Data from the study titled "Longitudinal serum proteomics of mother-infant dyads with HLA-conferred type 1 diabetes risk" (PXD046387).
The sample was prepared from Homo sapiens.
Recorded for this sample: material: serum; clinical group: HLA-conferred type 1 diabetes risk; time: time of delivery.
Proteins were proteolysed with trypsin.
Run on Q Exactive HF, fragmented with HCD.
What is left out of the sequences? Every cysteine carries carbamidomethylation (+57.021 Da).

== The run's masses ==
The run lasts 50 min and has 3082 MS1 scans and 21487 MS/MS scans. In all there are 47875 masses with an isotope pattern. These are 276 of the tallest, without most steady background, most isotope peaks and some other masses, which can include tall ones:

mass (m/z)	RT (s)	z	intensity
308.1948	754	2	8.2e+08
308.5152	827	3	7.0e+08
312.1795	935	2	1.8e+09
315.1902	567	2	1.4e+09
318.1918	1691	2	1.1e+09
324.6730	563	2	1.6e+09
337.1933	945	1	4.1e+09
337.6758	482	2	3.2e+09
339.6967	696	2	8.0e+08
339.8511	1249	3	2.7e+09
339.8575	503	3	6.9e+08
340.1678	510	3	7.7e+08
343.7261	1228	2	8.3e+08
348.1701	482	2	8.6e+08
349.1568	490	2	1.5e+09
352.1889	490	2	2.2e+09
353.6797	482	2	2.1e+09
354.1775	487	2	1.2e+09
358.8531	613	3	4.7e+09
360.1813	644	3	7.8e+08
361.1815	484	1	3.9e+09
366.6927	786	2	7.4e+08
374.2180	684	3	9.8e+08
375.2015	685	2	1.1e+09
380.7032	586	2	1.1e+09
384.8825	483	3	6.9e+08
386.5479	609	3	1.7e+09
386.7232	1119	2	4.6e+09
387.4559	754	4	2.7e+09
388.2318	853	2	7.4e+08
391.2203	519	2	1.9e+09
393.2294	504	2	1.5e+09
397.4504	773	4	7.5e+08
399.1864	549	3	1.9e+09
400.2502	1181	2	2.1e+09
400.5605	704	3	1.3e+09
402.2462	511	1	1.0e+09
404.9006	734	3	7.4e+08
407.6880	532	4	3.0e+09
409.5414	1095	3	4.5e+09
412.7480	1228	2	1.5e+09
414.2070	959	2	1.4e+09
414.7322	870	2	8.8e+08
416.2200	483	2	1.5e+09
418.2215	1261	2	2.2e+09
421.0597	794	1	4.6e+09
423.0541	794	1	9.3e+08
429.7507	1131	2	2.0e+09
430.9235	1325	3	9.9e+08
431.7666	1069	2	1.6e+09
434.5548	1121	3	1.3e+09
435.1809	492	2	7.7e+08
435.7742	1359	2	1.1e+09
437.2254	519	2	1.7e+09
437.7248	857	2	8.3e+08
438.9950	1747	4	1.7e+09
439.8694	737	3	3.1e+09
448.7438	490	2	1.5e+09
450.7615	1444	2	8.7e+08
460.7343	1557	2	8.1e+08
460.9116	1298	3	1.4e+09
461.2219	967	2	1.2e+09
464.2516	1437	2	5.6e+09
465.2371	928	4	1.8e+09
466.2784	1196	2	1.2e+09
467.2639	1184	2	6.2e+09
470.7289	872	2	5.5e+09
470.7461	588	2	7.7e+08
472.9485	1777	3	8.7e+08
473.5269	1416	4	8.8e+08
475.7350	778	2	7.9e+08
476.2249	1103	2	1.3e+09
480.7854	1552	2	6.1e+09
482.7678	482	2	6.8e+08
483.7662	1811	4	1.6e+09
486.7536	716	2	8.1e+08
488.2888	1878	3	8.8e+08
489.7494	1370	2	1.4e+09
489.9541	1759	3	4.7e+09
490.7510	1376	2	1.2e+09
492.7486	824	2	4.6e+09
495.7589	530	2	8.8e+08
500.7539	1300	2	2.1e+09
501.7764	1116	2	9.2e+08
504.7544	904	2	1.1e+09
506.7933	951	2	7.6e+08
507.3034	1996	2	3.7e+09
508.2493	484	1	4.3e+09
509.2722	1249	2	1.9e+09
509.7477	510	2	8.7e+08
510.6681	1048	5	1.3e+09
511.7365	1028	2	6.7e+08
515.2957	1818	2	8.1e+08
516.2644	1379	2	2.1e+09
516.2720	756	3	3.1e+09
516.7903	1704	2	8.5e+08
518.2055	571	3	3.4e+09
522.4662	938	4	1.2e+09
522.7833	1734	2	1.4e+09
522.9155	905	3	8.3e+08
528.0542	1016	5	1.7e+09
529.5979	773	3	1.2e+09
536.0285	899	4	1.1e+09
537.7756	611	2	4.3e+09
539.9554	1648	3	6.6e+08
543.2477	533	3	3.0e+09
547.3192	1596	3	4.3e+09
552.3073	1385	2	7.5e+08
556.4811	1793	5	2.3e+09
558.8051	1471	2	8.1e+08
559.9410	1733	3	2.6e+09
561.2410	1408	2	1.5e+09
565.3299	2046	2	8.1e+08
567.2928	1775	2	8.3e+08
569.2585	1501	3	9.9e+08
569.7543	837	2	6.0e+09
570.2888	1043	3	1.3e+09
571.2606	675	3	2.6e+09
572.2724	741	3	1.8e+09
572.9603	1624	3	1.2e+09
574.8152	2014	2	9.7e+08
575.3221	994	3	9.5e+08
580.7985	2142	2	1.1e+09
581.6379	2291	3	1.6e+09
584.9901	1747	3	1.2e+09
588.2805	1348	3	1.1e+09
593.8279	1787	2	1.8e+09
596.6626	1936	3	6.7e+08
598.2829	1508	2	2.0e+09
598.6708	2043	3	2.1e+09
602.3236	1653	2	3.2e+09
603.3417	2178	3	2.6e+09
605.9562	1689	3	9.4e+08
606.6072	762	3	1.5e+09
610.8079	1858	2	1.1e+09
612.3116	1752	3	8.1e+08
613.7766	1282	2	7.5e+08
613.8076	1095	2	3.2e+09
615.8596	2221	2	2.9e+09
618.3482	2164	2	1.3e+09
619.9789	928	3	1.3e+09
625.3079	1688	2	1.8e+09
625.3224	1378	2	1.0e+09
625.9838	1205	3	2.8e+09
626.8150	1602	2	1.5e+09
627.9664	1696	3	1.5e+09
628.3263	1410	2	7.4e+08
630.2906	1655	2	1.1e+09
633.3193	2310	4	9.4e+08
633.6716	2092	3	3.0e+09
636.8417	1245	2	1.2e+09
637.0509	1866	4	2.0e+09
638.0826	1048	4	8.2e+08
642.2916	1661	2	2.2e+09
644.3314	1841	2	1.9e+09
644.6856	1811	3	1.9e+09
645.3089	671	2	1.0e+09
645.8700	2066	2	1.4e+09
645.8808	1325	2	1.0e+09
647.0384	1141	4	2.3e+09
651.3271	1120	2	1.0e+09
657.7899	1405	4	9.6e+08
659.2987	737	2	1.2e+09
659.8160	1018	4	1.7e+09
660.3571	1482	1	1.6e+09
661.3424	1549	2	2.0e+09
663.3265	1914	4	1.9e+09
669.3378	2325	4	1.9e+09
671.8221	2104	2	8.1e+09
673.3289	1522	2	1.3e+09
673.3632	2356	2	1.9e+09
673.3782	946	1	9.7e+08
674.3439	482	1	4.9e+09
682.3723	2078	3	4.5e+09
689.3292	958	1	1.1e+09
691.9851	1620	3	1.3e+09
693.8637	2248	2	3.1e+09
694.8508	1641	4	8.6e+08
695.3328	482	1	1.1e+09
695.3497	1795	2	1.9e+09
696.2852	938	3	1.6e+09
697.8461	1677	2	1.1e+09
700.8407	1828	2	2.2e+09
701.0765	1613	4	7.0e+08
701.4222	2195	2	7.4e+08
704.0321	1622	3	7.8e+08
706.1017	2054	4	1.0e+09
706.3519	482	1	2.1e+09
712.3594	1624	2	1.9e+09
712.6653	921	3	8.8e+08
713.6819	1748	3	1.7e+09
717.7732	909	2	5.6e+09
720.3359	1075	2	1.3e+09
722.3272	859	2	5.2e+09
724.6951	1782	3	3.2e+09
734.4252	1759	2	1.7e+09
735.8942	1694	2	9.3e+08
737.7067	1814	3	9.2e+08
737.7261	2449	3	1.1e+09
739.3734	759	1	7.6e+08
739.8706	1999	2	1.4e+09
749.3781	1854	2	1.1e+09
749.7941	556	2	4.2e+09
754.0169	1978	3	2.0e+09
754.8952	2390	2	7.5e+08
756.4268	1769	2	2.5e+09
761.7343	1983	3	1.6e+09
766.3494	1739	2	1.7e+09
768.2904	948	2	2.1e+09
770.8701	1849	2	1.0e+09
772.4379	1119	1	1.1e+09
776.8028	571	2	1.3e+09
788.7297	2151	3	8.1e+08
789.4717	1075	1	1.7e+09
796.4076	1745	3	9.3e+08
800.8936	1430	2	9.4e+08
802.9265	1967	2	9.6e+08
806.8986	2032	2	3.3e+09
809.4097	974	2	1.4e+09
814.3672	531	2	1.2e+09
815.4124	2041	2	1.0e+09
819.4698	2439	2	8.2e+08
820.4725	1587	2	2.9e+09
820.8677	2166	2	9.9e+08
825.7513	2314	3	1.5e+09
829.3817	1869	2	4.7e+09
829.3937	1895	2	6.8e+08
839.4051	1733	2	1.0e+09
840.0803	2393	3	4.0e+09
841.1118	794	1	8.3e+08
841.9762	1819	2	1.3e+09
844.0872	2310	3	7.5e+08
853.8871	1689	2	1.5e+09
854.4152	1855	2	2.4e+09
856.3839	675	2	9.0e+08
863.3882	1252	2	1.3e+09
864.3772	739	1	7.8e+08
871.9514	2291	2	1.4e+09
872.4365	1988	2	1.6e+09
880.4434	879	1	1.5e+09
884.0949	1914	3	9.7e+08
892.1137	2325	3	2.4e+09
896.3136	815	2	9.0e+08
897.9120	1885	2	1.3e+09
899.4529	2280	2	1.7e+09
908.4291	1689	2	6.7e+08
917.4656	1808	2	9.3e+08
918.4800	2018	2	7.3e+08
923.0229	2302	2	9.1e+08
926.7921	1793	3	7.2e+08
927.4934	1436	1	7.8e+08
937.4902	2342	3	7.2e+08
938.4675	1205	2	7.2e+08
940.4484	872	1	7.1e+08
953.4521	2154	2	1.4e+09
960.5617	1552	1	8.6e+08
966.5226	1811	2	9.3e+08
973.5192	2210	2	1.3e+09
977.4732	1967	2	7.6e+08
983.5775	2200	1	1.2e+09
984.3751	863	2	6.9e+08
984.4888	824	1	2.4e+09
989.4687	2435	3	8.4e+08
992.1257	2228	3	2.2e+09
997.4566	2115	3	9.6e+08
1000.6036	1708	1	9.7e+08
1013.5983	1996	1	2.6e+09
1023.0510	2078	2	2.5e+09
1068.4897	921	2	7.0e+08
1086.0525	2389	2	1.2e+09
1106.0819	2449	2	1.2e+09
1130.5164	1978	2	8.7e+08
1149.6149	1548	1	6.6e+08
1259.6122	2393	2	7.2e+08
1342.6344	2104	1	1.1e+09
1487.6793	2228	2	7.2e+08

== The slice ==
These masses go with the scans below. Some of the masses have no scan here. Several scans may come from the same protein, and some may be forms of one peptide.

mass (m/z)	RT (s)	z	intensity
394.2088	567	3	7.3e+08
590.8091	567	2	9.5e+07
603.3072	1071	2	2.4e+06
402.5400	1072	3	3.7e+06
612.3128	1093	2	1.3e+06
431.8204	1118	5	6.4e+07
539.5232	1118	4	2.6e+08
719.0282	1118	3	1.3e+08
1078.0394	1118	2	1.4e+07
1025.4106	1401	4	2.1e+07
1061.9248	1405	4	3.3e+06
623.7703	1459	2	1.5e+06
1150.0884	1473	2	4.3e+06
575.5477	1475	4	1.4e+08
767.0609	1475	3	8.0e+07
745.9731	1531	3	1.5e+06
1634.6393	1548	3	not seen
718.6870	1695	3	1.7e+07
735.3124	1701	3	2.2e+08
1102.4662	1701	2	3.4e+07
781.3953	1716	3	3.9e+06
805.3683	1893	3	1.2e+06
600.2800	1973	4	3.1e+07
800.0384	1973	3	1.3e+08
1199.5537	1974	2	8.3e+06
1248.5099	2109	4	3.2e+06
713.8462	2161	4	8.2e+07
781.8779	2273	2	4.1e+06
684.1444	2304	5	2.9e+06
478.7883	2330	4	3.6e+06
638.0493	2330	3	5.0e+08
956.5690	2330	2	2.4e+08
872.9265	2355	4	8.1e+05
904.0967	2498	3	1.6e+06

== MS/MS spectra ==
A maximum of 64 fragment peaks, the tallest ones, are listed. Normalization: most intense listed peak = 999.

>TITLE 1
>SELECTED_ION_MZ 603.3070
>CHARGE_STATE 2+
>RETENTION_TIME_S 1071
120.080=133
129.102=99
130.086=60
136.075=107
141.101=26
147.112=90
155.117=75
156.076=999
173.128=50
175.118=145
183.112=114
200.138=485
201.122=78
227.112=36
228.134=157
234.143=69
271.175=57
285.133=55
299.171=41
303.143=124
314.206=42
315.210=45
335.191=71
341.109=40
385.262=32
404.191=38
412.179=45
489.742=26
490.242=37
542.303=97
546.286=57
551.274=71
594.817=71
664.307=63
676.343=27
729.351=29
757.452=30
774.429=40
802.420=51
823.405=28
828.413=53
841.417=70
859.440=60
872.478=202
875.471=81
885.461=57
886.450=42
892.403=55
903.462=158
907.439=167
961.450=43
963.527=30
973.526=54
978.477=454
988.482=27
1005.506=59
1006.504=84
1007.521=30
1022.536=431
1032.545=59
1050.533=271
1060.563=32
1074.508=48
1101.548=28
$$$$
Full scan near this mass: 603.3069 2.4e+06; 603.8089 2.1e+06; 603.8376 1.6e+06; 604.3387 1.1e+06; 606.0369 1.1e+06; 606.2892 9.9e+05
Likeliest peptide: NLASRPYTFH, high, 99%
Source protein: Ceruloplasmin (CP, P00450)
Assigned peaks: 120.080: imm F; 136.075: imm Y; 156.076: y1; 200.138: a2; 228.134: b2; 271.175: a3; 285.133: y2-H2O; 299.171: b3; 303.143: y2; 404.191: y3; 489.742: y8 2+; 542.303: b5; 546.286: y9 2+; 664.307: y5; 802.420: b7; 875.471: a8; 885.461: b8-H2O; 903.462: b8; 907.439: y7; 961.450: y8-NH3; 978.477: y8; 1022.536: a9; 1050.533: b9

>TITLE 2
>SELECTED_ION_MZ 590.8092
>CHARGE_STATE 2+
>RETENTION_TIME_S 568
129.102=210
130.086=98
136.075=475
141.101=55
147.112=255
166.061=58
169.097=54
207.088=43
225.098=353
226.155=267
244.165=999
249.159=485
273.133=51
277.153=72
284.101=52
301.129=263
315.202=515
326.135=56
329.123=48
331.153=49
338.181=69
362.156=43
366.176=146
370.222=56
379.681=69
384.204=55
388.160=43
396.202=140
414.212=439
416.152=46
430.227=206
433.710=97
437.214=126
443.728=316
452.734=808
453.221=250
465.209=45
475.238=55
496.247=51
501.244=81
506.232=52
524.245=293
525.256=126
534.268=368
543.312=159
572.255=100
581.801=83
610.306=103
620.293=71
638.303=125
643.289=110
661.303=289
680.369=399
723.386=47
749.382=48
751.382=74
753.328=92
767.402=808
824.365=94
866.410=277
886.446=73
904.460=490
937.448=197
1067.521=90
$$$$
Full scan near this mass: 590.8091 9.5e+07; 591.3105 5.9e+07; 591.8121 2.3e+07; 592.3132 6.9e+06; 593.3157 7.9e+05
Likeliest peptide: IYHSHIDAPK, high, 99%
Source protein: Ceruloplasmin (CP, P00450)
Assigned peaks: 129.102: y1-H2O; 130.086: y1-NH3; 136.075: imm Y; 141.101: internal-AP-CO; 147.112: y1; 169.097: internal-AP; 207.088: internal-HS-H2O; 225.098: internal-HS; 226.155: y2-H2O; 244.165: y2; 249.159: a2; 273.133: internal-YH-CO; 277.153: b2; 301.129: internal-YH; 315.202: y3; 338.181: internal-SHI; 362.156: internal-HSH; 366.176: internal-HID; 384.204: y7 2+; 388.160: internal-YHS; 396.202: b3-H2O; 414.212: b3; 430.227: y4; 433.710: b7 2+; 437.214: internal-HIDA; 443.728: y8-H2O 2+; 452.734: y8 2+; 475.238: internal-HSHI; 501.244: b4; 525.256: y9-H2O 2+; 534.268: y9 2+; 543.312: y5; 581.801: precursor-H2O 2+; 610.306: a5; 620.293: b5-H2O; 638.303: b5; 680.369: y6; 723.386: a6; 751.382: b6; 767.402: y7; 866.410: b7; 886.446: y8-H2O; 904.460: y8; 937.448: b8; 1067.521: y9

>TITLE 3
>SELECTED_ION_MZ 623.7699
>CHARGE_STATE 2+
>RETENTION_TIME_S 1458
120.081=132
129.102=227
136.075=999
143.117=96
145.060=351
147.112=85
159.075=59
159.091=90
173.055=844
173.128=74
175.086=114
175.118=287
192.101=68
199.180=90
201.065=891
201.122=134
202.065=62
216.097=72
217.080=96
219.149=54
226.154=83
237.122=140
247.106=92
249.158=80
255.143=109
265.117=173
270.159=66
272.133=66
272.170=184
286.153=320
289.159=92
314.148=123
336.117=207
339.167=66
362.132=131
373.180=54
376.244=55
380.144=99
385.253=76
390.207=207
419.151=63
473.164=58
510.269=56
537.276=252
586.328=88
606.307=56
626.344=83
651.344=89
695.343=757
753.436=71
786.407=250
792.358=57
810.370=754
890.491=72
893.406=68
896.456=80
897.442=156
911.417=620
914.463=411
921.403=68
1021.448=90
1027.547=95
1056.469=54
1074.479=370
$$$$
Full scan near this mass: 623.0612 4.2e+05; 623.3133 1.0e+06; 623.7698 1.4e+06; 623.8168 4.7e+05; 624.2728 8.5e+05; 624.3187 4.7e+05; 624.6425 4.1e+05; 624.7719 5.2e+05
Likeliest peptide: [Carbamyl]-EYTDASFTNR, fairly high, 90%
Source protein: Ceruloplasmin (CP, P00450)
Assigned peaks: 120.081: imm F; 136.075: imm Y; 145.060: a1; 159.075: internal-AS; 173.055: b1; 175.118: y1; 216.097: internal-TN; 217.080: internal-TD; 237.122: internal-YT-CO; 247.106: internal-YT-H2O; 265.117: internal-YT; 272.133: y2-NH3; 289.159: y2; 336.117: b2; 339.167: y6-H2O 2+; 362.132: internal-YTD-H2O; 373.180: y3-NH3; 380.144: internal-YTD; 390.207: y3; 419.151: b3-H2O; 537.276: y4; 695.343: y6; 792.358: y7-H2O; 810.370: y7; 893.406: y8-H2O; 911.417: y8; 1056.469: y9-H2O; 1074.479: y9

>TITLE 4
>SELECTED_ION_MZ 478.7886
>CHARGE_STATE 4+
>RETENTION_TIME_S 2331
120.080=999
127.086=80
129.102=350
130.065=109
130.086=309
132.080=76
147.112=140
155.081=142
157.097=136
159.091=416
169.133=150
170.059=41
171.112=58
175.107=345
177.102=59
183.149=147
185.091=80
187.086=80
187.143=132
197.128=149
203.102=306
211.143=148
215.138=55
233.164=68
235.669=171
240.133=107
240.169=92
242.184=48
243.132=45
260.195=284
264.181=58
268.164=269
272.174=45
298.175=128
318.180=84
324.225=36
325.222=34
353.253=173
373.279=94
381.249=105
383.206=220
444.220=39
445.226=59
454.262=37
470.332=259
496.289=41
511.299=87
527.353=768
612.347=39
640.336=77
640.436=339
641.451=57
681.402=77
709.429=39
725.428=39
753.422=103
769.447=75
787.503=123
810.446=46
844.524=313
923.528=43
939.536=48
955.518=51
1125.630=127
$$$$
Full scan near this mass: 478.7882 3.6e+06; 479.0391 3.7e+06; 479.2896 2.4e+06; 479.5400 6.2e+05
Likeliest peptide: TTIEKPVWLGFLGPIIK, high, 99%
Source protein: Ceruloplasmin (CP, P00450)
Assigned peaks: 120.080: imm F; 127.086: internal-GP-CO; 129.102: y1-H2O; 130.086: y1-NH3; 147.112: y1; 155.081: internal-GP; 159.091: imm W; 169.133: internal-PV-CO; 171.112: internal-LG; 175.107: a2; 183.149: internal-PI-CO; 185.091: b2-H2O; 187.143: y3 2+; 197.128: internal-PV; 203.102: b2; 211.143: internal-PI; 215.138: internal-TI; 235.669: y4 2+; 242.184: y2-H2O; 243.132: internal-IE; 260.195: y2; 264.181: y5 2+; 268.164: internal-LGP; 298.175: b3-H2O; 318.180: internal-LGF; 324.225: internal-PII; 325.222: internal-KPV; 373.279: y3; 381.249: internal-LGPI; 383.206: internal-PVW; 445.226: b4; 454.262: internal-EKPV; 470.332: y4; 496.289: internal-PVWL; 511.299: internal-KPVW; 527.353: y5; 640.436: y6; 769.447: b7; 787.503: y7; 844.524: y8; 955.518: b8; 1125.630: b10

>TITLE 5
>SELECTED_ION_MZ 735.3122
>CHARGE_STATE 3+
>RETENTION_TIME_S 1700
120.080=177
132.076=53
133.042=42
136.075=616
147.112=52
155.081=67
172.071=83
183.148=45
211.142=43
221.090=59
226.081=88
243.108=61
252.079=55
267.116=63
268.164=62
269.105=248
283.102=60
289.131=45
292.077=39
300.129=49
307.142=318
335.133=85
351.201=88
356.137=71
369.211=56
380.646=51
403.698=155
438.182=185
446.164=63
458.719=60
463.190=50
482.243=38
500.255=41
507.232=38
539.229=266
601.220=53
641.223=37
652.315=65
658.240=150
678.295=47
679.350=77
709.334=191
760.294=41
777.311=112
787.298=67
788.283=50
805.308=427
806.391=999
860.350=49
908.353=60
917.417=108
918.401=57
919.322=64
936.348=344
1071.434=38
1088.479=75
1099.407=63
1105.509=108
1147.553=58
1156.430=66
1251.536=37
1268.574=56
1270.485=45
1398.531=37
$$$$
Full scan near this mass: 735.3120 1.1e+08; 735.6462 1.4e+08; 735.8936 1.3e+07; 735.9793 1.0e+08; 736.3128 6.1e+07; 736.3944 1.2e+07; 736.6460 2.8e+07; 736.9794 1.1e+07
Likeliest peptide: MHSMNGFMYGNQPGLTMCK, high, 99%
Source protein: Ceruloplasmin (CP, P00450)
Assigned peaks: 120.080: imm F; 133.042: imm C(cam); 136.075: imm Y; 147.112: y1; 155.081: internal-PG; 172.071: internal-NG; 221.090: internal-YG; 243.108: internal-NQ; 268.164: internal-PGL; 269.105: b2; 289.131: y2-H2O; 292.077: internal-MC; 300.129: internal-GNQ; 307.142: y2; 335.133: internal-YGN; 356.137: b3; 369.211: internal-PGLT; 403.698: y7 2+; 438.182: y3; 458.719: y8-H2O 2+; 463.190: internal-YGNQ; 500.255: internal-PGLTM; 539.229: y4; 601.220: b5; 652.315: y5; 658.240: b6; 709.334: y6; 777.311: a7; 787.298: b7-H2O; 788.283: b7-NH3; 805.308: b7; 806.391: y7; 908.353: a8; 917.417: y8-NH3; 919.322: b8-NH3; 936.348: b8; 1088.479: y10-NH3; 1099.407: b9; 1105.509: y10; 1156.430: b10; 1251.536: y11-NH3; 1268.574: y11; 1270.485: b11; 1398.531: b12

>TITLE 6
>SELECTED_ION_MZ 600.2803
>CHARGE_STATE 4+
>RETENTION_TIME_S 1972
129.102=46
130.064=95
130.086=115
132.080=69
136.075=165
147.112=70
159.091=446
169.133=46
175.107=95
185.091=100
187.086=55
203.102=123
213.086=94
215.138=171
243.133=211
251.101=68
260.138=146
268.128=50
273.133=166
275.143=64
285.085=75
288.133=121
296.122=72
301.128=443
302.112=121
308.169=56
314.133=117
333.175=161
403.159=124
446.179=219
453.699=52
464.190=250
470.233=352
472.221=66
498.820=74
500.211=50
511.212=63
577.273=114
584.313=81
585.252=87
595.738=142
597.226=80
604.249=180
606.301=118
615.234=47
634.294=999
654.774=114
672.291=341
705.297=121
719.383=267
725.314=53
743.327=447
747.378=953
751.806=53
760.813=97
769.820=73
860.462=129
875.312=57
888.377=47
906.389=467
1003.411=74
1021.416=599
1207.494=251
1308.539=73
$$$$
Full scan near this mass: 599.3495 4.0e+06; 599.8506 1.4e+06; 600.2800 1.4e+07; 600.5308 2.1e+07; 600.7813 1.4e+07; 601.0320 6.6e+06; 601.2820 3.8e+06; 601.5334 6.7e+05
Likeliest peptide: HYYIGIIETTWDYASDHGEK, high, 99%
Source protein: Ceruloplasmin (CP, P00450)
Assigned peaks: 129.102: y1-H2O; 130.086: y1-NH3; 136.075: imm Y; 147.112: y1; 159.091: imm W; 175.107: internal-TT-CO; 185.091: internal-TT-H2O; 203.102: internal-TT; 215.138: internal-IE-CO; 243.133: internal-IE; 260.138: internal-TW-CO; 273.133: a2; 288.133: internal-TW; 301.128: b2; 302.112: internal-WD; 333.175: y3; 403.159: internal-TWD; 446.179: b3-H2O; 453.699: y8 2+; 464.190: b3; 470.233: y4; 511.212: y9 2+; 577.273: b4; 595.738: y10-NH3 2+; 604.249: y10 2+; 606.301: a5; 634.294: b5; 654.774: y11 2+; 672.291: y6; 705.297: y12 2+; 719.383: a6; 725.314: y7-H2O; 743.327: y7; 747.378: b6; 760.813: y13-H2O 2+; 769.820: y13 2+; 860.462: b7; 888.377: y8-H2O; 906.389: y8; 1003.411: y9-H2O; 1021.416: y9; 1207.494: y10; 1308.539: y11

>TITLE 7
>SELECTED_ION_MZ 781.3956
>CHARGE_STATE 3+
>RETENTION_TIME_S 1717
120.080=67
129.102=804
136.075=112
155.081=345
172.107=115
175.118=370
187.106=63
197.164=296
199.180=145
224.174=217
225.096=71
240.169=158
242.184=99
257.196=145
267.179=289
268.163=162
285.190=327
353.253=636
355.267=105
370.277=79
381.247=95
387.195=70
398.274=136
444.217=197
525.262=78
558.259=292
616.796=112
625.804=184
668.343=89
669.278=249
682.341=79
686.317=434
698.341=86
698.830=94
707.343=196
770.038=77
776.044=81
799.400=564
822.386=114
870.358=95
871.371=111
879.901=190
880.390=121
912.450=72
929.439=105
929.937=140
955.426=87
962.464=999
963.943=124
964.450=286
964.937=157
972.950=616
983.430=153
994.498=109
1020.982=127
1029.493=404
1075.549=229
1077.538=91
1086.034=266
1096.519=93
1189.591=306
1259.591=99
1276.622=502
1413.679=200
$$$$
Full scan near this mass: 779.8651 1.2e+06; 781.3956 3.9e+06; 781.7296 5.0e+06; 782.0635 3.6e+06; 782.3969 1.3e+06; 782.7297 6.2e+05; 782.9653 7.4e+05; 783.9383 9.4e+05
Likeliest peptide: [Carbamyl]-KLISVDTEHSNIYLQNGPDR, fairly high, 90%
Source protein: Ceruloplasmin (CP, P00450)
Assigned peaks: 136.075: imm Y; 155.081: internal-GP; 172.107: b1; 175.118: y1; 187.106: internal-SV; 225.096: internal-HS; 257.196: a2; 267.179: b2-H2O; 268.163: b2-NH3; 285.190: b2; 370.277: a3; 381.247: b3-NH3; 387.195: y3; 398.274: b3; 444.217: y4; 525.262: b9-NH3 2+; 558.259: y5; 625.804: b11-NH3 2+; 682.341: b12-NH3 2+; 686.317: y6; 698.341: y12-H2O 2+; 698.830: y12-NH3 2+; 707.343: y12 2+; 799.400: y7; 822.386: y14 2+; 879.901: y15 2+; 929.439: y16 2+; 929.937: y16 2+ M+1; 962.464: y8; 963.943: y17-H2O 2+; 972.950: y17 2+; 1020.982: y18-NH3 2+; 1029.493: y18 2+; 1075.549: y9; 1086.034: y19 2+; 1189.591: y10; 1259.591: y11-NH3; 1276.622: y11; 1413.679: y12

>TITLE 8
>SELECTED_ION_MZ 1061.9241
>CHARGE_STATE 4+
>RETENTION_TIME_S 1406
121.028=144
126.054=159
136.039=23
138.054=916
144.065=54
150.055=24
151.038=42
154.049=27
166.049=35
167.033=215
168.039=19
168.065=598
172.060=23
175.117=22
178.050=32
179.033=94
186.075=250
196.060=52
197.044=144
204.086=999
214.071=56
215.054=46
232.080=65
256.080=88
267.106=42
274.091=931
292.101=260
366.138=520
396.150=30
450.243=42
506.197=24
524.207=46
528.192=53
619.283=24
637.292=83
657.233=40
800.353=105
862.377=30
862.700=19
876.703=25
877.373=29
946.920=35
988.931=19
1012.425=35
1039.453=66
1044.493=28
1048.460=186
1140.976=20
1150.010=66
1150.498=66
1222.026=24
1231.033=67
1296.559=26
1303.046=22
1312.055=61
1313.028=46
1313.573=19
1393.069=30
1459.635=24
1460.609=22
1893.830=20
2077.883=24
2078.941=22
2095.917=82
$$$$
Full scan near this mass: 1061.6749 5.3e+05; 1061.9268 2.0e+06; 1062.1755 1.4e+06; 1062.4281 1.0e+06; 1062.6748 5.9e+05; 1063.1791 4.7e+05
Likeliest peptide: EHEGAIYPDNTTDFQR, glycosylated (about 2352 Da of glycan, composition uncertain), fairly high, 90%
Source protein: Ceruloplasmin (CP, P00450)
Assigned peaks: 138.054: HexNAc fragment oxonium; 144.065: HexNAc fragment oxonium; 168.065: HexNAc-2H2O oxonium; 175.117: y1; 186.075: HexNAc-H2O oxonium; 204.086: HexNAc oxonium; 267.106: b2; 274.091: NeuAc-H2O oxonium; 292.101: NeuAc oxonium; 366.138: HexHexNAc oxonium; 396.150: b3; 450.243: y3; 506.197: b5-H2O; 524.207: b5; 528.192: Hex2HexNAc oxonium; 619.283: b6-H2O; 637.292: b6; 657.233: HexHexNAcNeuAc oxonium; 800.353: b7; 946.920: Y0 2+; 1012.425: b9; 1048.460: Y1 2+; 1150.010: Y2 2+; 1231.033: Y3 2+; 1312.055: Y4 2+; 1393.069: Y5 2+; 2095.917: Y1

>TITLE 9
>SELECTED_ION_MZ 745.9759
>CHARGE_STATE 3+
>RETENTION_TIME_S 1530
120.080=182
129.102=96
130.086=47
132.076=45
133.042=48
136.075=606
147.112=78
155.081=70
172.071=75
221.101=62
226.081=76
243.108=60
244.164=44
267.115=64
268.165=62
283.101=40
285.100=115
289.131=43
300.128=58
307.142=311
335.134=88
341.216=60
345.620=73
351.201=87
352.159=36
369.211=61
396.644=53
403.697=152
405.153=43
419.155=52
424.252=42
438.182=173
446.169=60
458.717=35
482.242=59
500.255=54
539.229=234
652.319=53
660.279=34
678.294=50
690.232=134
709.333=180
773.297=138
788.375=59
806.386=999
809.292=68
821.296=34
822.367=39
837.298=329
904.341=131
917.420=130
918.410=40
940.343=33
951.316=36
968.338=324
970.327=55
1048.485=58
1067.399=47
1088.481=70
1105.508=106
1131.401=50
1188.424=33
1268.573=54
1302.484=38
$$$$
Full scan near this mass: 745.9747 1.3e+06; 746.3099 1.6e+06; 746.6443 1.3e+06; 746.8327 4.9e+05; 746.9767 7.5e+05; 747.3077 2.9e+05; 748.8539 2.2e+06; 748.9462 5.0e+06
Relative to scan 5, this peptide measures about 31.99 Da heavier. The peaks in common include that scan's y3, y4, y5, y6, y7, y7 2+, y10 and y11. Shifted by that mass: that scan's b6 to 690.232, b7 to 837.298, b8 to 968.338, b9 to 1131.401, b10 to 1188.424.
Likeliest peptide: M[Oxidation]HSM[Oxidation]NGFMYGNQPGLTMCK, high, 99%
Source protein: Ceruloplasmin (CP, P00450)
Assigned peaks: 120.080: imm F; 129.102: y1-H2O; 130.086: y1-NH3; 133.042: imm C(cam); 136.075: imm Y; 147.112: y1; 155.081: internal-PG; 172.071: internal-NG; 221.101: b2-CH4SO; 243.108: internal-NQ; 268.165: internal-PGL; 285.100: b2; 289.131: y2-H2O; 300.128: internal-GNQ; 307.142: y2; 335.134: internal-YGN; 345.620: b6 2+; 369.211: internal-PGLT; 403.697: y7 2+; 419.155: b7 2+; 438.182: y3; 458.717: y8-H2O 2+; 500.255: internal-PGLTM; 539.229: y4; 652.319: y5; 660.279: internal-PGLTMC; 690.232: b6; 709.333: y6; 773.297: b7-CH4SO; 788.375: y7-H2O; 806.386: y7; 837.298: b7; 904.341: b8-CH4SO; 917.420: y8-NH3; 940.343: a8; 951.316: b8-NH3; 968.338: b8; 1048.485: y9; 1067.399: b9-CH4SO; 1088.481: y10-NH3; 1105.508: y10; 1131.401: b9; 1188.424: b10; 1268.573: y11

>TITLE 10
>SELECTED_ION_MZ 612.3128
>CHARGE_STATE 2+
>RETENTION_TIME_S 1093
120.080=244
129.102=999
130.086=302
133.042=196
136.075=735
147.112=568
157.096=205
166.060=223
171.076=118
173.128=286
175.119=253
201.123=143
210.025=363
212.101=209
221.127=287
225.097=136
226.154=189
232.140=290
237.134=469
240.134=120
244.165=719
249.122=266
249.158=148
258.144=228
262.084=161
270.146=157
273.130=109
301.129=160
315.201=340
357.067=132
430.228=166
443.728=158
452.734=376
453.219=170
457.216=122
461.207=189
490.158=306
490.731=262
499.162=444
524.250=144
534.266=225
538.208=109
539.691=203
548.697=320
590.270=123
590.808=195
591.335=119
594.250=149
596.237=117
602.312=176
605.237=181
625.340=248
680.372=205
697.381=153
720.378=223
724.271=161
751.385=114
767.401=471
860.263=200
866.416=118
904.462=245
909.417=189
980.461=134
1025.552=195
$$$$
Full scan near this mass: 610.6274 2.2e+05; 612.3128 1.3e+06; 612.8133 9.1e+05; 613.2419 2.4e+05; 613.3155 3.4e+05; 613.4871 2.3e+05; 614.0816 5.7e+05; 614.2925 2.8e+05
Compared with scan 2, this peptide measures about 43.01 Da heavier. Recurring here: that scan's y2, y3, y4, y6, y7, y8, y8 2+ and y9 2+. Shifted by that mass: scan 2's b3 to 457.216, b7 to 909.417, b8 to 980.461.
Likeliest peptide: [Carbamyl]-IYHSHIDAPK, fairly high, 85%; or other, very low, 15%
Source protein: Ceruloplasmin (CP, P00450)
Assigned peaks: 129.102: a1; 130.086: y1-NH3; 136.075: imm Y; 147.112: y1; 157.096: b1; 225.097: internal-HS; 226.154: y2-H2O; 244.165: y2; 301.129: internal-YH; 315.201: y3; 430.228: y4; 443.728: y8-H2O 2+; 452.734: y8 2+; 457.216: b3; 490.731: b8 2+; 534.266: y9 2+; 680.372: y6; 767.401: y7; 904.462: y8; 909.417: b7; 980.461: b8

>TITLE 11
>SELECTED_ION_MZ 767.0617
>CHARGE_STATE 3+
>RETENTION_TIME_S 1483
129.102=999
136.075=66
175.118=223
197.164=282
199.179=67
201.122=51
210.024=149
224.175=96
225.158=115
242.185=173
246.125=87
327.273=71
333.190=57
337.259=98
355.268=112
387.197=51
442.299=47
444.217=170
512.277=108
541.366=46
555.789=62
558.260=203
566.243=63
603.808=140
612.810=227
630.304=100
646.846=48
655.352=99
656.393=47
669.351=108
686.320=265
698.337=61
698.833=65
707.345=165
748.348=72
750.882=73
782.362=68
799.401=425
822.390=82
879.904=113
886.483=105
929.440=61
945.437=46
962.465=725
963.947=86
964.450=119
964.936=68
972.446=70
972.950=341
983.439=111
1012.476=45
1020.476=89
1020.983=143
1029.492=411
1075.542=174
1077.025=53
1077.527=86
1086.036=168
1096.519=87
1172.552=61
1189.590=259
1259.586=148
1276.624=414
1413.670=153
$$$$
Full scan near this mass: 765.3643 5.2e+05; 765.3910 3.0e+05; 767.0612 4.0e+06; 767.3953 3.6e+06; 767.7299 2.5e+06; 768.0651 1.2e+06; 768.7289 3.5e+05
Relative to scan 7, this peptide measures about 43.00 Da lighter. Shared peaks include that scan's y12, y12 2+, y14 2+, y15 2+, y16 2+, y17 2+, y18 2+ and y19 2+. Moved by the same mass: scan 7's b2 to 242.185, b3 to 355.268.
Likeliest peptide: KLISVDTEHSNIYLQNGPDR, high, 99%
Source protein: Ceruloplasmin (CP, P00450)
Assigned peaks: 136.075: imm Y; 175.118: y1; 201.122: internal-IS; 224.175: b2-H2O; 225.158: b2-NH3; 242.185: b2; 327.273: a3; 337.259: b3-H2O; 355.268: b3; 387.197: y3; 442.299: b4; 444.217: y4; 512.277: b9 2+; 541.366: b5; 555.789: b10 2+; 558.260: y5; 603.808: b11-H2O 2+; 612.810: b11 2+; 630.304: y11-NH3 2+; 656.393: b6; 669.351: b12 2+; 686.320: y6; 698.337: y12-H2O 2+; 698.833: y12-NH3 2+; 707.345: y12 2+; 750.882: b13 2+; 799.401: y7; 822.390: y14 2+; 879.904: y15 2+; 886.483: b8; 929.440: y16 2+; 945.437: y8-NH3; 962.465: y8; 963.947: y17-H2O 2+; 964.450: y17-NH3 2+; 972.950: y17 2+; 1020.476: y18-H2O 2+; 1020.983: y18-NH3 2+; 1029.492: y18 2+; 1075.542: y9; 1077.025: y19-H2O 2+; 1077.527: y19-NH3 2+; 1086.036: y19 2+; 1172.552: y10-NH3; 1189.590: y10; 1259.586: y11-NH3; 1276.624: y11; 1413.670: y12

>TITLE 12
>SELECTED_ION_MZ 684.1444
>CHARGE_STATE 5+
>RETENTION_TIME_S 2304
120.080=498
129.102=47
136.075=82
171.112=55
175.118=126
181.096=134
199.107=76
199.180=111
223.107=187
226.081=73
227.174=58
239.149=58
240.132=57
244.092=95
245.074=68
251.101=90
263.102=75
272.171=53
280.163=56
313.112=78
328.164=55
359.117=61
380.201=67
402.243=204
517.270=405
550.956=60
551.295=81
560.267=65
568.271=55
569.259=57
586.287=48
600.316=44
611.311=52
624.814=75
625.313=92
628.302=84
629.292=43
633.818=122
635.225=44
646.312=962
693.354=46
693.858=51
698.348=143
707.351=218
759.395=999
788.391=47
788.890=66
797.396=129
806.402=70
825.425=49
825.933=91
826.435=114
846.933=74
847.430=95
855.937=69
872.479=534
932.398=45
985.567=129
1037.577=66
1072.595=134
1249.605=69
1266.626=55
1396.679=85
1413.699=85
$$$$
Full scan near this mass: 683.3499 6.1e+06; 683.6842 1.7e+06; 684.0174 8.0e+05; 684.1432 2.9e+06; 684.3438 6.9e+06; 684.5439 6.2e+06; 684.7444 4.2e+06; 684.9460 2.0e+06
Likeliest peptide: QKDVDKEFYLFPTVFDENESLLLEDNIR, fairly high, 90%
Source protein: Ceruloplasmin (CP, P00450)
Assigned peaks: 120.080: b2-H2O 2+; 136.075: imm Y; 171.112: internal-PT-CO; 175.118: y1; 181.096: internal-PT-H2O; 199.107: internal-PT; 199.180: internal-LL-CO; 226.081: internal-EN-H2O; 227.174: internal-LL; 239.149: b2-H2O; 240.132: b2-NH3; 244.092: internal-EN; 245.074: internal-DE; 263.102: internal-FD; 359.117: internal-DEN; 380.201: y6 2+; 402.243: y3; 517.270: y4; 560.267: internal-PTVFD; 568.271: b5-H2O; 569.259: b5-NH3; 624.814: b10-H2O 2+; 625.313: b10-H2O 2+ M+1; 628.302: y5-H2O; 633.818: b10 2+; 646.312: y5; 698.348: b11-H2O 2+; 707.351: b11 2+; 759.395: y6; 797.396: b13-H2O 2+; 806.402: b13 2+; 846.933: b14-H2O 2+; 847.430: b14-NH3 2+; 855.937: b14 2+; 872.479: y7; 985.567: y8; 1072.595: y9; 1249.605: b10-NH3; 1266.626: b10; 1396.679: b11-NH3; 1413.699: b11

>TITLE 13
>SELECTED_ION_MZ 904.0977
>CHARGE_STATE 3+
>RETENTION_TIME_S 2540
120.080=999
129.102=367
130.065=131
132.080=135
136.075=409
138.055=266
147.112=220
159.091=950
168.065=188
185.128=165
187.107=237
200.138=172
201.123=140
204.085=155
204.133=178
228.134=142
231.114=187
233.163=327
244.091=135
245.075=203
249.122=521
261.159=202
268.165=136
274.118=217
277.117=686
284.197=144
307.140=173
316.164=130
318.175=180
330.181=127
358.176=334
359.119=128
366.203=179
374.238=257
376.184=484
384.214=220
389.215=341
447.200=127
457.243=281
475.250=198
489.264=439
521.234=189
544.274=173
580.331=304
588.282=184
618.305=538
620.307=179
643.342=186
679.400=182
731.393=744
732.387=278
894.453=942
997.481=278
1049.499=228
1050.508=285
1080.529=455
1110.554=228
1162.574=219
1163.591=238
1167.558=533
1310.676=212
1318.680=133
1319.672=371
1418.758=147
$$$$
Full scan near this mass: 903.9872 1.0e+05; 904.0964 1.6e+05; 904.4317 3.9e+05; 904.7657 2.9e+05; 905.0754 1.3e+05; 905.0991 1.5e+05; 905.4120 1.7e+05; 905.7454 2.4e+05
Likeliest peptide: EFVVMFSVVDENFSWYLEDNIK, high, 99%
Source protein: Ceruloplasmin (CP, P00450)
Assigned peaks: 120.080: imm F; 129.102: y1-H2O; 136.075: imm Y; 147.112: y1; 159.091: imm W; 187.107: internal-SV; 200.138: internal-NI-CO; 228.134: internal-NI; 231.114: internal-VM; 244.091: internal-EN; 245.075: internal-DE; 249.122: a2; 274.118: internal-SW; 277.117: b2; 330.181: internal-VVM; 358.176: b3-H2O; 359.119: internal-DEN; 366.203: y6 2+; 374.238: y3; 376.184: b3; 457.243: b4-H2O; 475.250: b4; 489.264: y4; 588.282: b5-H2O; 618.305: y5; 731.393: y6; 894.453: y7; 1080.529: y8; 1167.558: y9

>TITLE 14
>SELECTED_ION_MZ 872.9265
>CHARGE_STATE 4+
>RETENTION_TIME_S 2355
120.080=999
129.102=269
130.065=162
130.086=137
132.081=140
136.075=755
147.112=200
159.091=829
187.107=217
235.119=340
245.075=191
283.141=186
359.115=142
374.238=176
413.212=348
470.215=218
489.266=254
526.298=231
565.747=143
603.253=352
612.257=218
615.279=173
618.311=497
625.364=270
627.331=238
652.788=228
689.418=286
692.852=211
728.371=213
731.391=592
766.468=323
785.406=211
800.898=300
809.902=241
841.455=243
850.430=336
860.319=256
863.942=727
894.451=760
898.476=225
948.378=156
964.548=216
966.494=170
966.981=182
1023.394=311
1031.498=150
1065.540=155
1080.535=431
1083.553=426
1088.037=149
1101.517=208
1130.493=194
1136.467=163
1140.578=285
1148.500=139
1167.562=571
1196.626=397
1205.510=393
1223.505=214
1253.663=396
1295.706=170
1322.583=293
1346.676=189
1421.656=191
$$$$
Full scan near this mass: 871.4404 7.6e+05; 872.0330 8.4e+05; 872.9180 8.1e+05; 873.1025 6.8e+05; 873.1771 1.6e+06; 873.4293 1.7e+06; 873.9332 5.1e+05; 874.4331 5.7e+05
Compared with scan 13, this peptide measures about 778.41 Da heavier. The peaks in common include scan 13's y1, y3, y4, y5, y6, y7, y8 and y9. Shifted by that mass: that scan's b4 to 1253.663 (b10 here).
Likeliest peptide: EKHIDREFVVMFSVVDENFSWYLEDNIK, fairly high, 90%
Source protein: Ceruloplasmin (CP, P00450)
Assigned peaks: 120.080: imm F; 129.102: y1-H2O; 130.086: y1-NH3; 136.075: imm Y; 147.112: y1; 159.091: imm W; 187.107: internal-SV; 245.075: internal-DE; 359.115: internal-DEN; 374.238: y3; 489.266: y4; 618.311: y5; 627.331: b10 2+; 692.852: b11 2+; 731.391: y6; 800.898: b13-H2O 2+; 809.902: b13 2+; 850.430: b14-H2O 2+; 894.451: y7; 966.494: b16 2+; 1080.535: y8; 1088.037: b18 2+; 1167.562: y9; 1253.663: b10

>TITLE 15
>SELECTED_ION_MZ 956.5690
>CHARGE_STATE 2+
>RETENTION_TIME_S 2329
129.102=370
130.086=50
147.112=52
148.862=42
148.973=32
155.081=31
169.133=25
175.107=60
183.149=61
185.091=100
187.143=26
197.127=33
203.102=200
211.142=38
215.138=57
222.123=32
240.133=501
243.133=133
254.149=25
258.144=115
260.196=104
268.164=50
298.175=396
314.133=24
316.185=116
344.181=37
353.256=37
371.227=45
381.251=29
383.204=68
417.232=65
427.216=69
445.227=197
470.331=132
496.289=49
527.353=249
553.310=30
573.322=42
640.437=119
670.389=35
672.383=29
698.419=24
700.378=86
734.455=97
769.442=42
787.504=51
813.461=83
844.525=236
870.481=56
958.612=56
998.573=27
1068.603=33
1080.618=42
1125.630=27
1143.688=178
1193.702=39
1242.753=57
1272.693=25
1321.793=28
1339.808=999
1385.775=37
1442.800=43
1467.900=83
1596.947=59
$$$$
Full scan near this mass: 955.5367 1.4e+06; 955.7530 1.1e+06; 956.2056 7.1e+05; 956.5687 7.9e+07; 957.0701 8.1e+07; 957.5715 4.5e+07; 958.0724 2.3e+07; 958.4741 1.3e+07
Same neutral mass as scan 4, at another charge and at about the same time. Shared peaks include that scan's b10, y1, y2, y4, y5, y6, y7 and y8.
Likeliest peptide: TTIEKPVWLGFLGPIIK, high, 99%
Source protein: Ceruloplasmin (CP, P00450)
Assigned peaks: 129.102: y1-H2O; 130.086: y1-NH3; 147.112: y1; 155.081: internal-GP; 169.133: internal-PV-CO; 175.107: a2; 183.149: internal-PI-CO; 185.091: b2-H2O; 187.143: internal-TI-CO; 197.127: internal-PV; 203.102: b2; 211.142: internal-PI; 215.138: internal-TI; 240.133: internal-EK-H2O; 243.133: internal-IE; 258.144: internal-EK; 260.196: y2; 268.164: internal-LGP; 298.175: b3-H2O; 316.185: b3; 344.181: internal-TIE; 371.227: internal-IEK; 381.251: internal-LGPI; 383.204: internal-PVW; 417.232: a4; 427.216: b4-H2O; 445.227: b4; 470.331: y4; 496.289: internal-PVWL; 527.353: y5; 553.310: internal-PVWLG; 573.322: b5; 640.437: y6; 700.378: internal-PVWLGF; 734.455: y13 2+; 769.442: b7; 787.504: y7; 844.525: y8; 1068.603: b9; 1125.630: b10; 1143.688: y10; 1242.753: y11; 1272.693: b11; 1339.808: y12; 1385.775: b12; 1442.800: b13; 1467.900: y13; 1596.947: y14

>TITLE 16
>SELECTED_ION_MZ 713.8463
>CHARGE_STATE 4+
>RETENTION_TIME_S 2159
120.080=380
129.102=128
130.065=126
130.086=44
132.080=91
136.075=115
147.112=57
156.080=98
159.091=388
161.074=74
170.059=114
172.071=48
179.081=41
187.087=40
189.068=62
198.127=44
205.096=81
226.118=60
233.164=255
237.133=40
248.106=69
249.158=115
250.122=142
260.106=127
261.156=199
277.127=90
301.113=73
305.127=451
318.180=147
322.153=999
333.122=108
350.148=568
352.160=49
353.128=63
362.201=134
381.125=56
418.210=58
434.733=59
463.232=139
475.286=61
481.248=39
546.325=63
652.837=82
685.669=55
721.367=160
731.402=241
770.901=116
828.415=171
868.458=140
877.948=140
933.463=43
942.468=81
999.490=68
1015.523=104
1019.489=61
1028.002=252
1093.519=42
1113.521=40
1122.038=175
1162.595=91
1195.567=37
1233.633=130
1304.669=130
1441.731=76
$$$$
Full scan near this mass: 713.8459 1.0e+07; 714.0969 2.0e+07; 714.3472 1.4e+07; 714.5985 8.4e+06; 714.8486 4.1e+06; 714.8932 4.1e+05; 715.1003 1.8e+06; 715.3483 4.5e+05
Likeliest peptide: WYLFGMGNEVDVHAAFFHGQALTNK, high, 99%
Source protein: Ceruloplasmin (CP, P00450)
Assigned peaks: 120.080: imm F; 129.102: y1-H2O; 130.086: y1-NH3; 136.075: imm Y; 147.112: y1; 159.091: imm W; 161.074: internal-GM-CO; 172.071: internal-GN; 189.068: internal-GM; 205.096: internal-FG; 237.133: internal-VH; 261.156: y2; 301.113: internal-GNE; 318.180: internal-LFG; 322.153: a2; 350.148: b2; 352.160: internal-DVH; 362.201: y3; 434.733: y8 2+; 463.232: b3; 475.286: y4; 481.248: y13 3+; 546.325: y5; 652.837: y12 2+; 685.669: y19 3+; 721.367: y13 2+; 731.402: y7; 770.901: y14 2+; 828.415: y15 2+; 868.458: y8; 877.948: y16 2+; 933.463: y17-H2O 2+; 942.468: y17 2+; 999.490: y18 2+; 1015.523: y9; 1019.489: y19-NH3 2+; 1028.002: y19 2+; 1093.519: y20 2+; 1113.521: y21-NH3 2+; 1122.038: y21 2+; 1162.595: y10; 1195.567: y22 2+; 1233.633: y11; 1304.669: y12; 1441.731: y13

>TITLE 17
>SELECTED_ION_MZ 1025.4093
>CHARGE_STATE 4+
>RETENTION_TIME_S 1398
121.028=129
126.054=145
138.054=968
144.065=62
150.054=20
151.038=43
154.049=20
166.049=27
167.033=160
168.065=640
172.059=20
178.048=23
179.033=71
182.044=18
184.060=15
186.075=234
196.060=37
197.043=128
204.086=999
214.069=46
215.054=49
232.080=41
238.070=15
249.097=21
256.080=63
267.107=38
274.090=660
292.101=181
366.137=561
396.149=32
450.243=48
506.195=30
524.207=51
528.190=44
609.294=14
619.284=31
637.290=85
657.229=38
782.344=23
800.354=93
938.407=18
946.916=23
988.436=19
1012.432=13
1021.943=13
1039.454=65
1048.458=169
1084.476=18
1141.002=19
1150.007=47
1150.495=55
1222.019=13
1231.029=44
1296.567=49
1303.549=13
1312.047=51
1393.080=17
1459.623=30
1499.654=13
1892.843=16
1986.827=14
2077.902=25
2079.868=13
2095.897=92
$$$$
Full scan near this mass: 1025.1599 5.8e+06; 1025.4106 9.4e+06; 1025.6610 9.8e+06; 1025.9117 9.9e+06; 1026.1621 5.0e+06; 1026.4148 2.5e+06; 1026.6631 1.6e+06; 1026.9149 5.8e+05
Likeliest peptide: EHEGAIYPDN[Glycan:HexNAc4Hex5NeuAc2]TTDFQR as its M+1 isotope, fairly high, 90%
Source protein: Ceruloplasmin (CP, P00450)
Assigned peaks: 138.054: HexNAc fragment oxonium; 144.065: HexNAc fragment oxonium; 168.065: HexNAc-2H2O oxonium; 186.075: HexNAc-H2O oxonium; 204.086: HexNAc oxonium; 249.097: b2-H2O; 267.107: b2; 274.090: NeuAc-H2O oxonium; 292.101: NeuAc oxonium; 366.137: HexHexNAc oxonium; 396.149: b3; 450.243: y3; 506.195: b5-H2O; 524.207: b5; 528.190: Hex2HexNAc oxonium; 609.294: a6; 619.284: b6-H2O; 637.290: b6; 657.229: HexHexNAcNeuAc oxonium; 782.344: b7-H2O; 800.354: b7; 946.916: Y0 2+; 1012.432: b9; 1048.458: Y1 2+; 1150.007: Y2 2+; 1231.029: Y3 2+; 1312.047: Y4 2+; 1393.080: Y5 2+; 1892.843: Y0; 2095.897: Y1

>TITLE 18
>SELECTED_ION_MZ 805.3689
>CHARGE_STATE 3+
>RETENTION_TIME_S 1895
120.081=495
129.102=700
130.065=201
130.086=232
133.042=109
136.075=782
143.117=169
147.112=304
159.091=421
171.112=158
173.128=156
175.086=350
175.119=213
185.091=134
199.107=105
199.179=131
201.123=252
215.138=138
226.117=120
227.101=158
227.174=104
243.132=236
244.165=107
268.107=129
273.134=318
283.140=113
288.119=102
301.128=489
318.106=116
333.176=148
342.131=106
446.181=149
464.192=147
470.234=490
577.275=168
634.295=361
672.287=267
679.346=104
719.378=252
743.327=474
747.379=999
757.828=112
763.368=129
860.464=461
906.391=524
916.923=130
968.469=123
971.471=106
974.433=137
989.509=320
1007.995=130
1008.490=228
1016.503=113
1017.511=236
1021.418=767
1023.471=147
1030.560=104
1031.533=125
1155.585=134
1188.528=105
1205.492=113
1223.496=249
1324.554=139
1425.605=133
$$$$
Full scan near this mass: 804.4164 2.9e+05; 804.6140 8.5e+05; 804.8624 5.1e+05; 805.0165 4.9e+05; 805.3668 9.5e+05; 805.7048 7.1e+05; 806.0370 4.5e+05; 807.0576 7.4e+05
Against scan 6, this peptide measures about 15.99 Da heavier. Shared peaks include that scan's b7, y1, y3, y4, y6, y7, y8 and y9. Shifted by that mass: that scan's y10 to 1223.496.
Likeliest peptide: HYYIGIIETTW[Oxidation]DYASDHGEK, fairly high, 90%
Source protein: Ceruloplasmin (CP, P00450)
Assigned peaks: 129.102: y1-H2O; 130.086: y1-NH3; 136.075: imm Y; 143.117: internal-IG-CO; 147.112: y1; 159.091: imm W; 171.112: internal-IG; 199.179: internal-II-CO; 215.138: internal-IE-CO; 227.174: internal-II; 243.132: internal-IE; 273.134: a2; 301.128: b2; 318.106: internal-W[Oxidation]D; 333.176: y3; 446.181: b3-H2O; 464.192: b3; 470.234: y4; 577.275: b4; 634.295: b5; 672.287: y6; 743.327: y7; 747.379: b6; 860.464: b7; 906.391: y8; 989.509: b8; 1021.418: y9; 1205.492: y10-H2O; 1223.496: y10

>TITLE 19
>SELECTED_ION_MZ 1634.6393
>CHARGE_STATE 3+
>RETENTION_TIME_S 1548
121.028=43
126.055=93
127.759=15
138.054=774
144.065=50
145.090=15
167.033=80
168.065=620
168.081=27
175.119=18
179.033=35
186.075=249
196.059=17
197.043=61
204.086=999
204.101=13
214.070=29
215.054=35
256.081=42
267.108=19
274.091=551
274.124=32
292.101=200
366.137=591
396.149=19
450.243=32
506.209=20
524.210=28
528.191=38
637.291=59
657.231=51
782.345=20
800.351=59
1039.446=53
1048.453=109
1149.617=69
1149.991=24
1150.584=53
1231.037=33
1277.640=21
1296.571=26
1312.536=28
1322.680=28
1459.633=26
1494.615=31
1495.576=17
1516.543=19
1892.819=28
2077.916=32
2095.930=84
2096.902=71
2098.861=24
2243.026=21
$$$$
Likeliest peptide: EHEGAIYPDNTTDFQR with an N-glycan of about 3009 Da, composition not settled, fairly high, 90%
Source protein: Ceruloplasmin (CP, P00450)
Assigned peaks: 138.054: HexNAc fragment oxonium; 144.065: HexNAc fragment oxonium; 168.065: HexNAc-2H2O oxonium; 175.119: y1; 186.075: HexNAc-H2O oxonium; 204.086: HexNAc oxonium; 267.108: b2; 274.091: NeuAc-H2O oxonium; 292.101: NeuAc oxonium; 366.137: HexHexNAc oxonium; 396.149: b3; 450.243: y3; 524.210: b5; 528.191: Hex2HexNAc oxonium; 637.291: b6; 657.231: HexHexNAcNeuAc oxonium; 782.345: b7-H2O; 800.351: b7; 1048.453: Y1 2+; 1149.991: Y2 2+; 1231.037: Y3 2+; 1892.819: Y0; 2095.930: Y1

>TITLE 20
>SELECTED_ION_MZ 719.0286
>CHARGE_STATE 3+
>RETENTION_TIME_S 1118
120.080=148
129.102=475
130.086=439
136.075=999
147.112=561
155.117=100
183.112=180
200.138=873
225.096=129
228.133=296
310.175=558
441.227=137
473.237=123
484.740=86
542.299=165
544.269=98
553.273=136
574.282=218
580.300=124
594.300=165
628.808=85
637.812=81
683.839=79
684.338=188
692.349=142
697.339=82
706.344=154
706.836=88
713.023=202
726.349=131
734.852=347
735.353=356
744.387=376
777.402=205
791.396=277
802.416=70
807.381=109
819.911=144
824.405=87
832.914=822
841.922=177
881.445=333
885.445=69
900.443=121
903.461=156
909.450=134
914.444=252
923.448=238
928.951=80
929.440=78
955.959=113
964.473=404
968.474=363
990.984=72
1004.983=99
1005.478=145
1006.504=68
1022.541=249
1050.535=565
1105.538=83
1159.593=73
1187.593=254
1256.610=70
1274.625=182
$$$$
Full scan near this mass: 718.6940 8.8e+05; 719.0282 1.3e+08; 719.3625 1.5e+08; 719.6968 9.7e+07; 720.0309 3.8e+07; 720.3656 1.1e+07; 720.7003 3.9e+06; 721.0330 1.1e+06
Against scan 1, the neutral mass is about 949.46 Da heavier. Shared peaks include scan 1's b2, b5, b7, b8 and b9. Moved by the same mass, divided by the ion's charge: that scan's y1 to 1105.538 (y9 here), y8 2+ to 964.473 (y16 2+ here).
Likeliest peptide: NLASRPYTFHSHGITYYK, high, 99%
Source protein: Ceruloplasmin (CP, P00450)
Assigned peaks: 120.080: imm F; 129.102: y1-H2O; 130.086: y1-NH3; 136.075: imm Y; 147.112: y1; 200.138: a2; 225.096: internal-HS; 228.133: b2; 310.175: y2; 441.227: y7 2+; 473.237: y3; 484.740: y8 2+; 542.299: b5; 544.269: y9-H2O 2+; 553.273: y9 2+; 574.282: y4; 594.300: b10 2+; 628.808: b11-H2O 2+; 637.812: b11 2+; 697.339: b12-H2O 2+; 706.344: b12 2+; 713.023: precursor-H2O 3+; 726.349: b13-NH3 2+; 734.852: b13 2+; 735.353: b13 2+ M+1; 744.387: y6; 791.396: b14 2+; 802.416: b7; 807.381: y13 2+; 832.914: b15-H2O 2+; 841.922: b15 2+; 881.445: y7; 885.445: y14 2+; 903.461: b8; 914.444: b16-H2O 2+; 923.448: b16 2+; 928.951: y15 2+; 955.959: y16-NH3 2+; 964.473: y16 2+; 968.474: y8; 1004.983: b17 2+; 1005.478: b17 2+ M+1; 1022.541: a9; 1050.535: b9; 1105.538: y9; 1159.593: a10; 1187.593: b10; 1256.610: b11-H2O; 1274.625: b11

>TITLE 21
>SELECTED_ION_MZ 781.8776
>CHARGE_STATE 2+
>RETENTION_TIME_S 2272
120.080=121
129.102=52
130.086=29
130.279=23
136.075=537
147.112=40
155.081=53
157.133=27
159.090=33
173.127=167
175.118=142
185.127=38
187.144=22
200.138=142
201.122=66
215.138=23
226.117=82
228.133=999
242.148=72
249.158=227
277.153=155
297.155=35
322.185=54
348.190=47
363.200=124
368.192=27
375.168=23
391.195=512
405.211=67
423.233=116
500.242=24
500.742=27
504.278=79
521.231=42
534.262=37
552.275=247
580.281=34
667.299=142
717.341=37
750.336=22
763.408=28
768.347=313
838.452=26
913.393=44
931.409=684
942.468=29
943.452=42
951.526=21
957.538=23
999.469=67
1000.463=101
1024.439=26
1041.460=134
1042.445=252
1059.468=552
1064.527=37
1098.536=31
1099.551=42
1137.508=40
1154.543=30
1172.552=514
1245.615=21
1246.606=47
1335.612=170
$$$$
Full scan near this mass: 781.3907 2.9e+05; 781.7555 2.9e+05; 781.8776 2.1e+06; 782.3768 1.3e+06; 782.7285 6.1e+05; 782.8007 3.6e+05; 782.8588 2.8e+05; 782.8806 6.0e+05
Likeliest peptide: [Carbamyl]-ALYLQYTDETFR, fairly high, 85%; or other, very low, 15%
Source protein: Ceruloplasmin (CP, P00450)
Assigned peaks: 120.080: imm F; 136.075: imm Y; 175.118: y1; 200.138: a2; 228.133: b2; 242.148: internal-LQ; 249.158: internal-LY-CO; 277.153: internal-LY; 322.185: y2; 363.200: a3; 391.195: b3; 405.211: internal-YLQ; 423.233: y3; 504.278: b4; 521.231: y8-H2O 2+; 534.262: y4-H2O; 552.275: y4; 667.299: y5; 750.336: y6-H2O; 768.347: y6; 913.393: y7-H2O; 931.409: y7; 1041.460: y8-H2O; 1042.445: y8-NH3; 1059.468: y8; 1154.543: y9-H2O; 1172.552: y9; 1335.612: y10

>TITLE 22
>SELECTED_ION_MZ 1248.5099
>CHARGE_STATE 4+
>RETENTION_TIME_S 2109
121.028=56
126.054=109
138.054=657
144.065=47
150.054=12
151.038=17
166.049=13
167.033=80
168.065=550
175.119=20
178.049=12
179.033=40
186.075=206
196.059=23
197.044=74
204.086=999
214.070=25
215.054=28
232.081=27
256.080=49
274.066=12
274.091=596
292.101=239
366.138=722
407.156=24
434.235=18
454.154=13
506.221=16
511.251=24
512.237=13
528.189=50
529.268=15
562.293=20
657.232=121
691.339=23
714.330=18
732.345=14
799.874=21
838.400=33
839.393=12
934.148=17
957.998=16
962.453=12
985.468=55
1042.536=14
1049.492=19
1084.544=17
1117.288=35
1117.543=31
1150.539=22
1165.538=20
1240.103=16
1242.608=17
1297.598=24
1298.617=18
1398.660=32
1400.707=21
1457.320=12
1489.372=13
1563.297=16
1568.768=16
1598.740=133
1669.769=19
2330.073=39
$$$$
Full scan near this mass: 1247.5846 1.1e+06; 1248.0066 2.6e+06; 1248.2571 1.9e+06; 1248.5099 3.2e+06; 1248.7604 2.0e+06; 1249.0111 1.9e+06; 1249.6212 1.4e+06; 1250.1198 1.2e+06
Likeliest peptide: no peptide assigned

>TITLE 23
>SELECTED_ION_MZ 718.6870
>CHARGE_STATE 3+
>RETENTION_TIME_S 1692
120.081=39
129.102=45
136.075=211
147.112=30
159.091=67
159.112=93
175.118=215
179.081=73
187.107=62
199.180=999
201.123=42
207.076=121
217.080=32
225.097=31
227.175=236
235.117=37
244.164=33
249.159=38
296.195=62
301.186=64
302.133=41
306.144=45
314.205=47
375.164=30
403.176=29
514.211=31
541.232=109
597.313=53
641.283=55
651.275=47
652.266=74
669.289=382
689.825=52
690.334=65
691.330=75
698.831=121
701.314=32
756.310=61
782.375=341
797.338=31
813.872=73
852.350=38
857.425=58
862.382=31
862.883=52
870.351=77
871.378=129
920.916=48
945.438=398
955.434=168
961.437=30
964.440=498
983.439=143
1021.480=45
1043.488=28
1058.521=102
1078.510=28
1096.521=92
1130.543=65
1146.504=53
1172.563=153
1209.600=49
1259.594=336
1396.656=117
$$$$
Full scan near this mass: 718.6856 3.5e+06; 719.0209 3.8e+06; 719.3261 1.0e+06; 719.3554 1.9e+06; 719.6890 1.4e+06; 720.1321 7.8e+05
Likeliest peptide: LISVDTEHSNIYLQN[Ammonia-loss]GPDR, medium, 65%; or other, very low, 35%
Source protein: Ceruloplasmin (CP, P00450), if the peptide is right
Assigned peaks: 136.075: imm Y; 159.112: internal-SV-CO; 175.118: y1; 187.107: internal-SV; 199.180: a2; 201.123: internal-IS; 217.080: internal-DT; 225.097: internal-HS; 227.175: b2; 296.195: b3-H2O; 302.133: internal-SVD; 314.205: b3; 541.232: y5; 651.275: y6-H2O; 652.266: y6-NH3; 669.289: y6; 689.825: y12-H2O 2+; 698.831: y12 2+; 782.375: y7; 813.872: y14 2+; 862.382: y15-H2O 2+; 862.883: y15-NH3 2+; 871.378: y15 2+; 920.916: y16 2+; 945.438: y8; 955.434: y17-H2O 2+; 964.440: y17 2+; 1058.521: y9; 1078.510: b10-H2O; 1096.521: b10; 1172.563: y10; 1209.600: b11; 1259.594: y11; 1396.656: y12

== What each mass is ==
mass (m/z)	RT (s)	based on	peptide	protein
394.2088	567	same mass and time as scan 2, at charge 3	IYHSHIDAPK	CP
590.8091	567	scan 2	IYHSHIDAPK	CP
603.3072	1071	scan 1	NLASRPYTFH	CP
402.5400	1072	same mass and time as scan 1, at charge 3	NLASRPYTFH	CP
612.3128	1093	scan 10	[Carbamyl]-IYHSHIDAPK	CP
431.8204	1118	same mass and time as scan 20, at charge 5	NLASRPYTFHSHGITYYK	CP
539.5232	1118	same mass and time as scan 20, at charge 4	NLASRPYTFHSHGITYYK	CP
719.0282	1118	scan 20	NLASRPYTFHSHGITYYK	CP
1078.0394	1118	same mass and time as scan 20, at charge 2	NLASRPYTFHSHGITYYK	CP
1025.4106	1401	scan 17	EHEGAIYPDN[Glycan:HexNAc4Hex5NeuAc2]TTDFQR as its M+1 isotope	CP
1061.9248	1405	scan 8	EHEGAIYPDNTTDFQR, glycosylated (about 2352 Da of glycan, composition uncertain)	CP
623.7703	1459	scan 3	[Carbamyl]-EYTDASFTNR	CP
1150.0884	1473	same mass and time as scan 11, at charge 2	KLISVDTEHSNIYLQNGPDR	CP
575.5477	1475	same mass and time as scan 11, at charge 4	KLISVDTEHSNIYLQNGPDR	CP
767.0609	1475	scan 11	KLISVDTEHSNIYLQNGPDR	CP
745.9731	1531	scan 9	M[Oxidation]HSM[Oxidation]NGFMYGNQPGLTMCK	CP
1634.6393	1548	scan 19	EHEGAIYPDNTTDFQR with an N-glycan of about 3009 Da, composition not settled	CP
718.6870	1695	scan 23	LISVDTEHSNIYLQN[Ammonia-loss]GPDR (uncertain)	CP, if the peptide is right
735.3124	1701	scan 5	MHSMNGFMYGNQPGLTMCK	CP
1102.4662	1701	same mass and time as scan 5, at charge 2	MHSMNGFMYGNQPGLTMCK	CP
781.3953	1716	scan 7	[Carbamyl]-KLISVDTEHSNIYLQNGPDR	CP
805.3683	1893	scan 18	HYYIGIIETTW[Oxidation]DYASDHGEK	CP
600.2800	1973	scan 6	HYYIGIIETTWDYASDHGEK	CP
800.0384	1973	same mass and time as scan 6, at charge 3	HYYIGIIETTWDYASDHGEK	CP
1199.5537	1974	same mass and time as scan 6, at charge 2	HYYIGIIETTWDYASDHGEK	CP
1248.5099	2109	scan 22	unknown	-
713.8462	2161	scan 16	WYLFGMGNEVDVHAAFFHGQALTNK	CP
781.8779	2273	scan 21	[Carbamyl]-ALYLQYTDETFR	CP
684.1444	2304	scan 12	QKDVDKEFYLFPTVFDENESLLLEDNIR	CP
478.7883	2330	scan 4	TTIEKPVWLGFLGPIIK	CP
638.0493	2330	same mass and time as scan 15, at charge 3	TTIEKPVWLGFLGPIIK	CP
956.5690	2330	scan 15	TTIEKPVWLGFLGPIIK	CP
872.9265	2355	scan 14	EKHIDREFVVMFSVVDENFSWYLEDNIK	CP
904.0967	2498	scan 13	EFVVMFSVVDENFSWYLEDNIK	CP

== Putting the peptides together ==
- Scans 1, 2, 3, 4, 5, 6, 7, 8, 9, 10, 11, 12, 13, 14, 15, 16, 17, 18, 19, 20 and 21: 14 peptides of Ceruloplasmin (CP, P00450). These scans cover residues 23-62, 70-98, 111-144, 178-187, 210-237, 283-307, 427-436, 571-598 and 620-638 of its 1065 residues. Scan 23 may belong here too.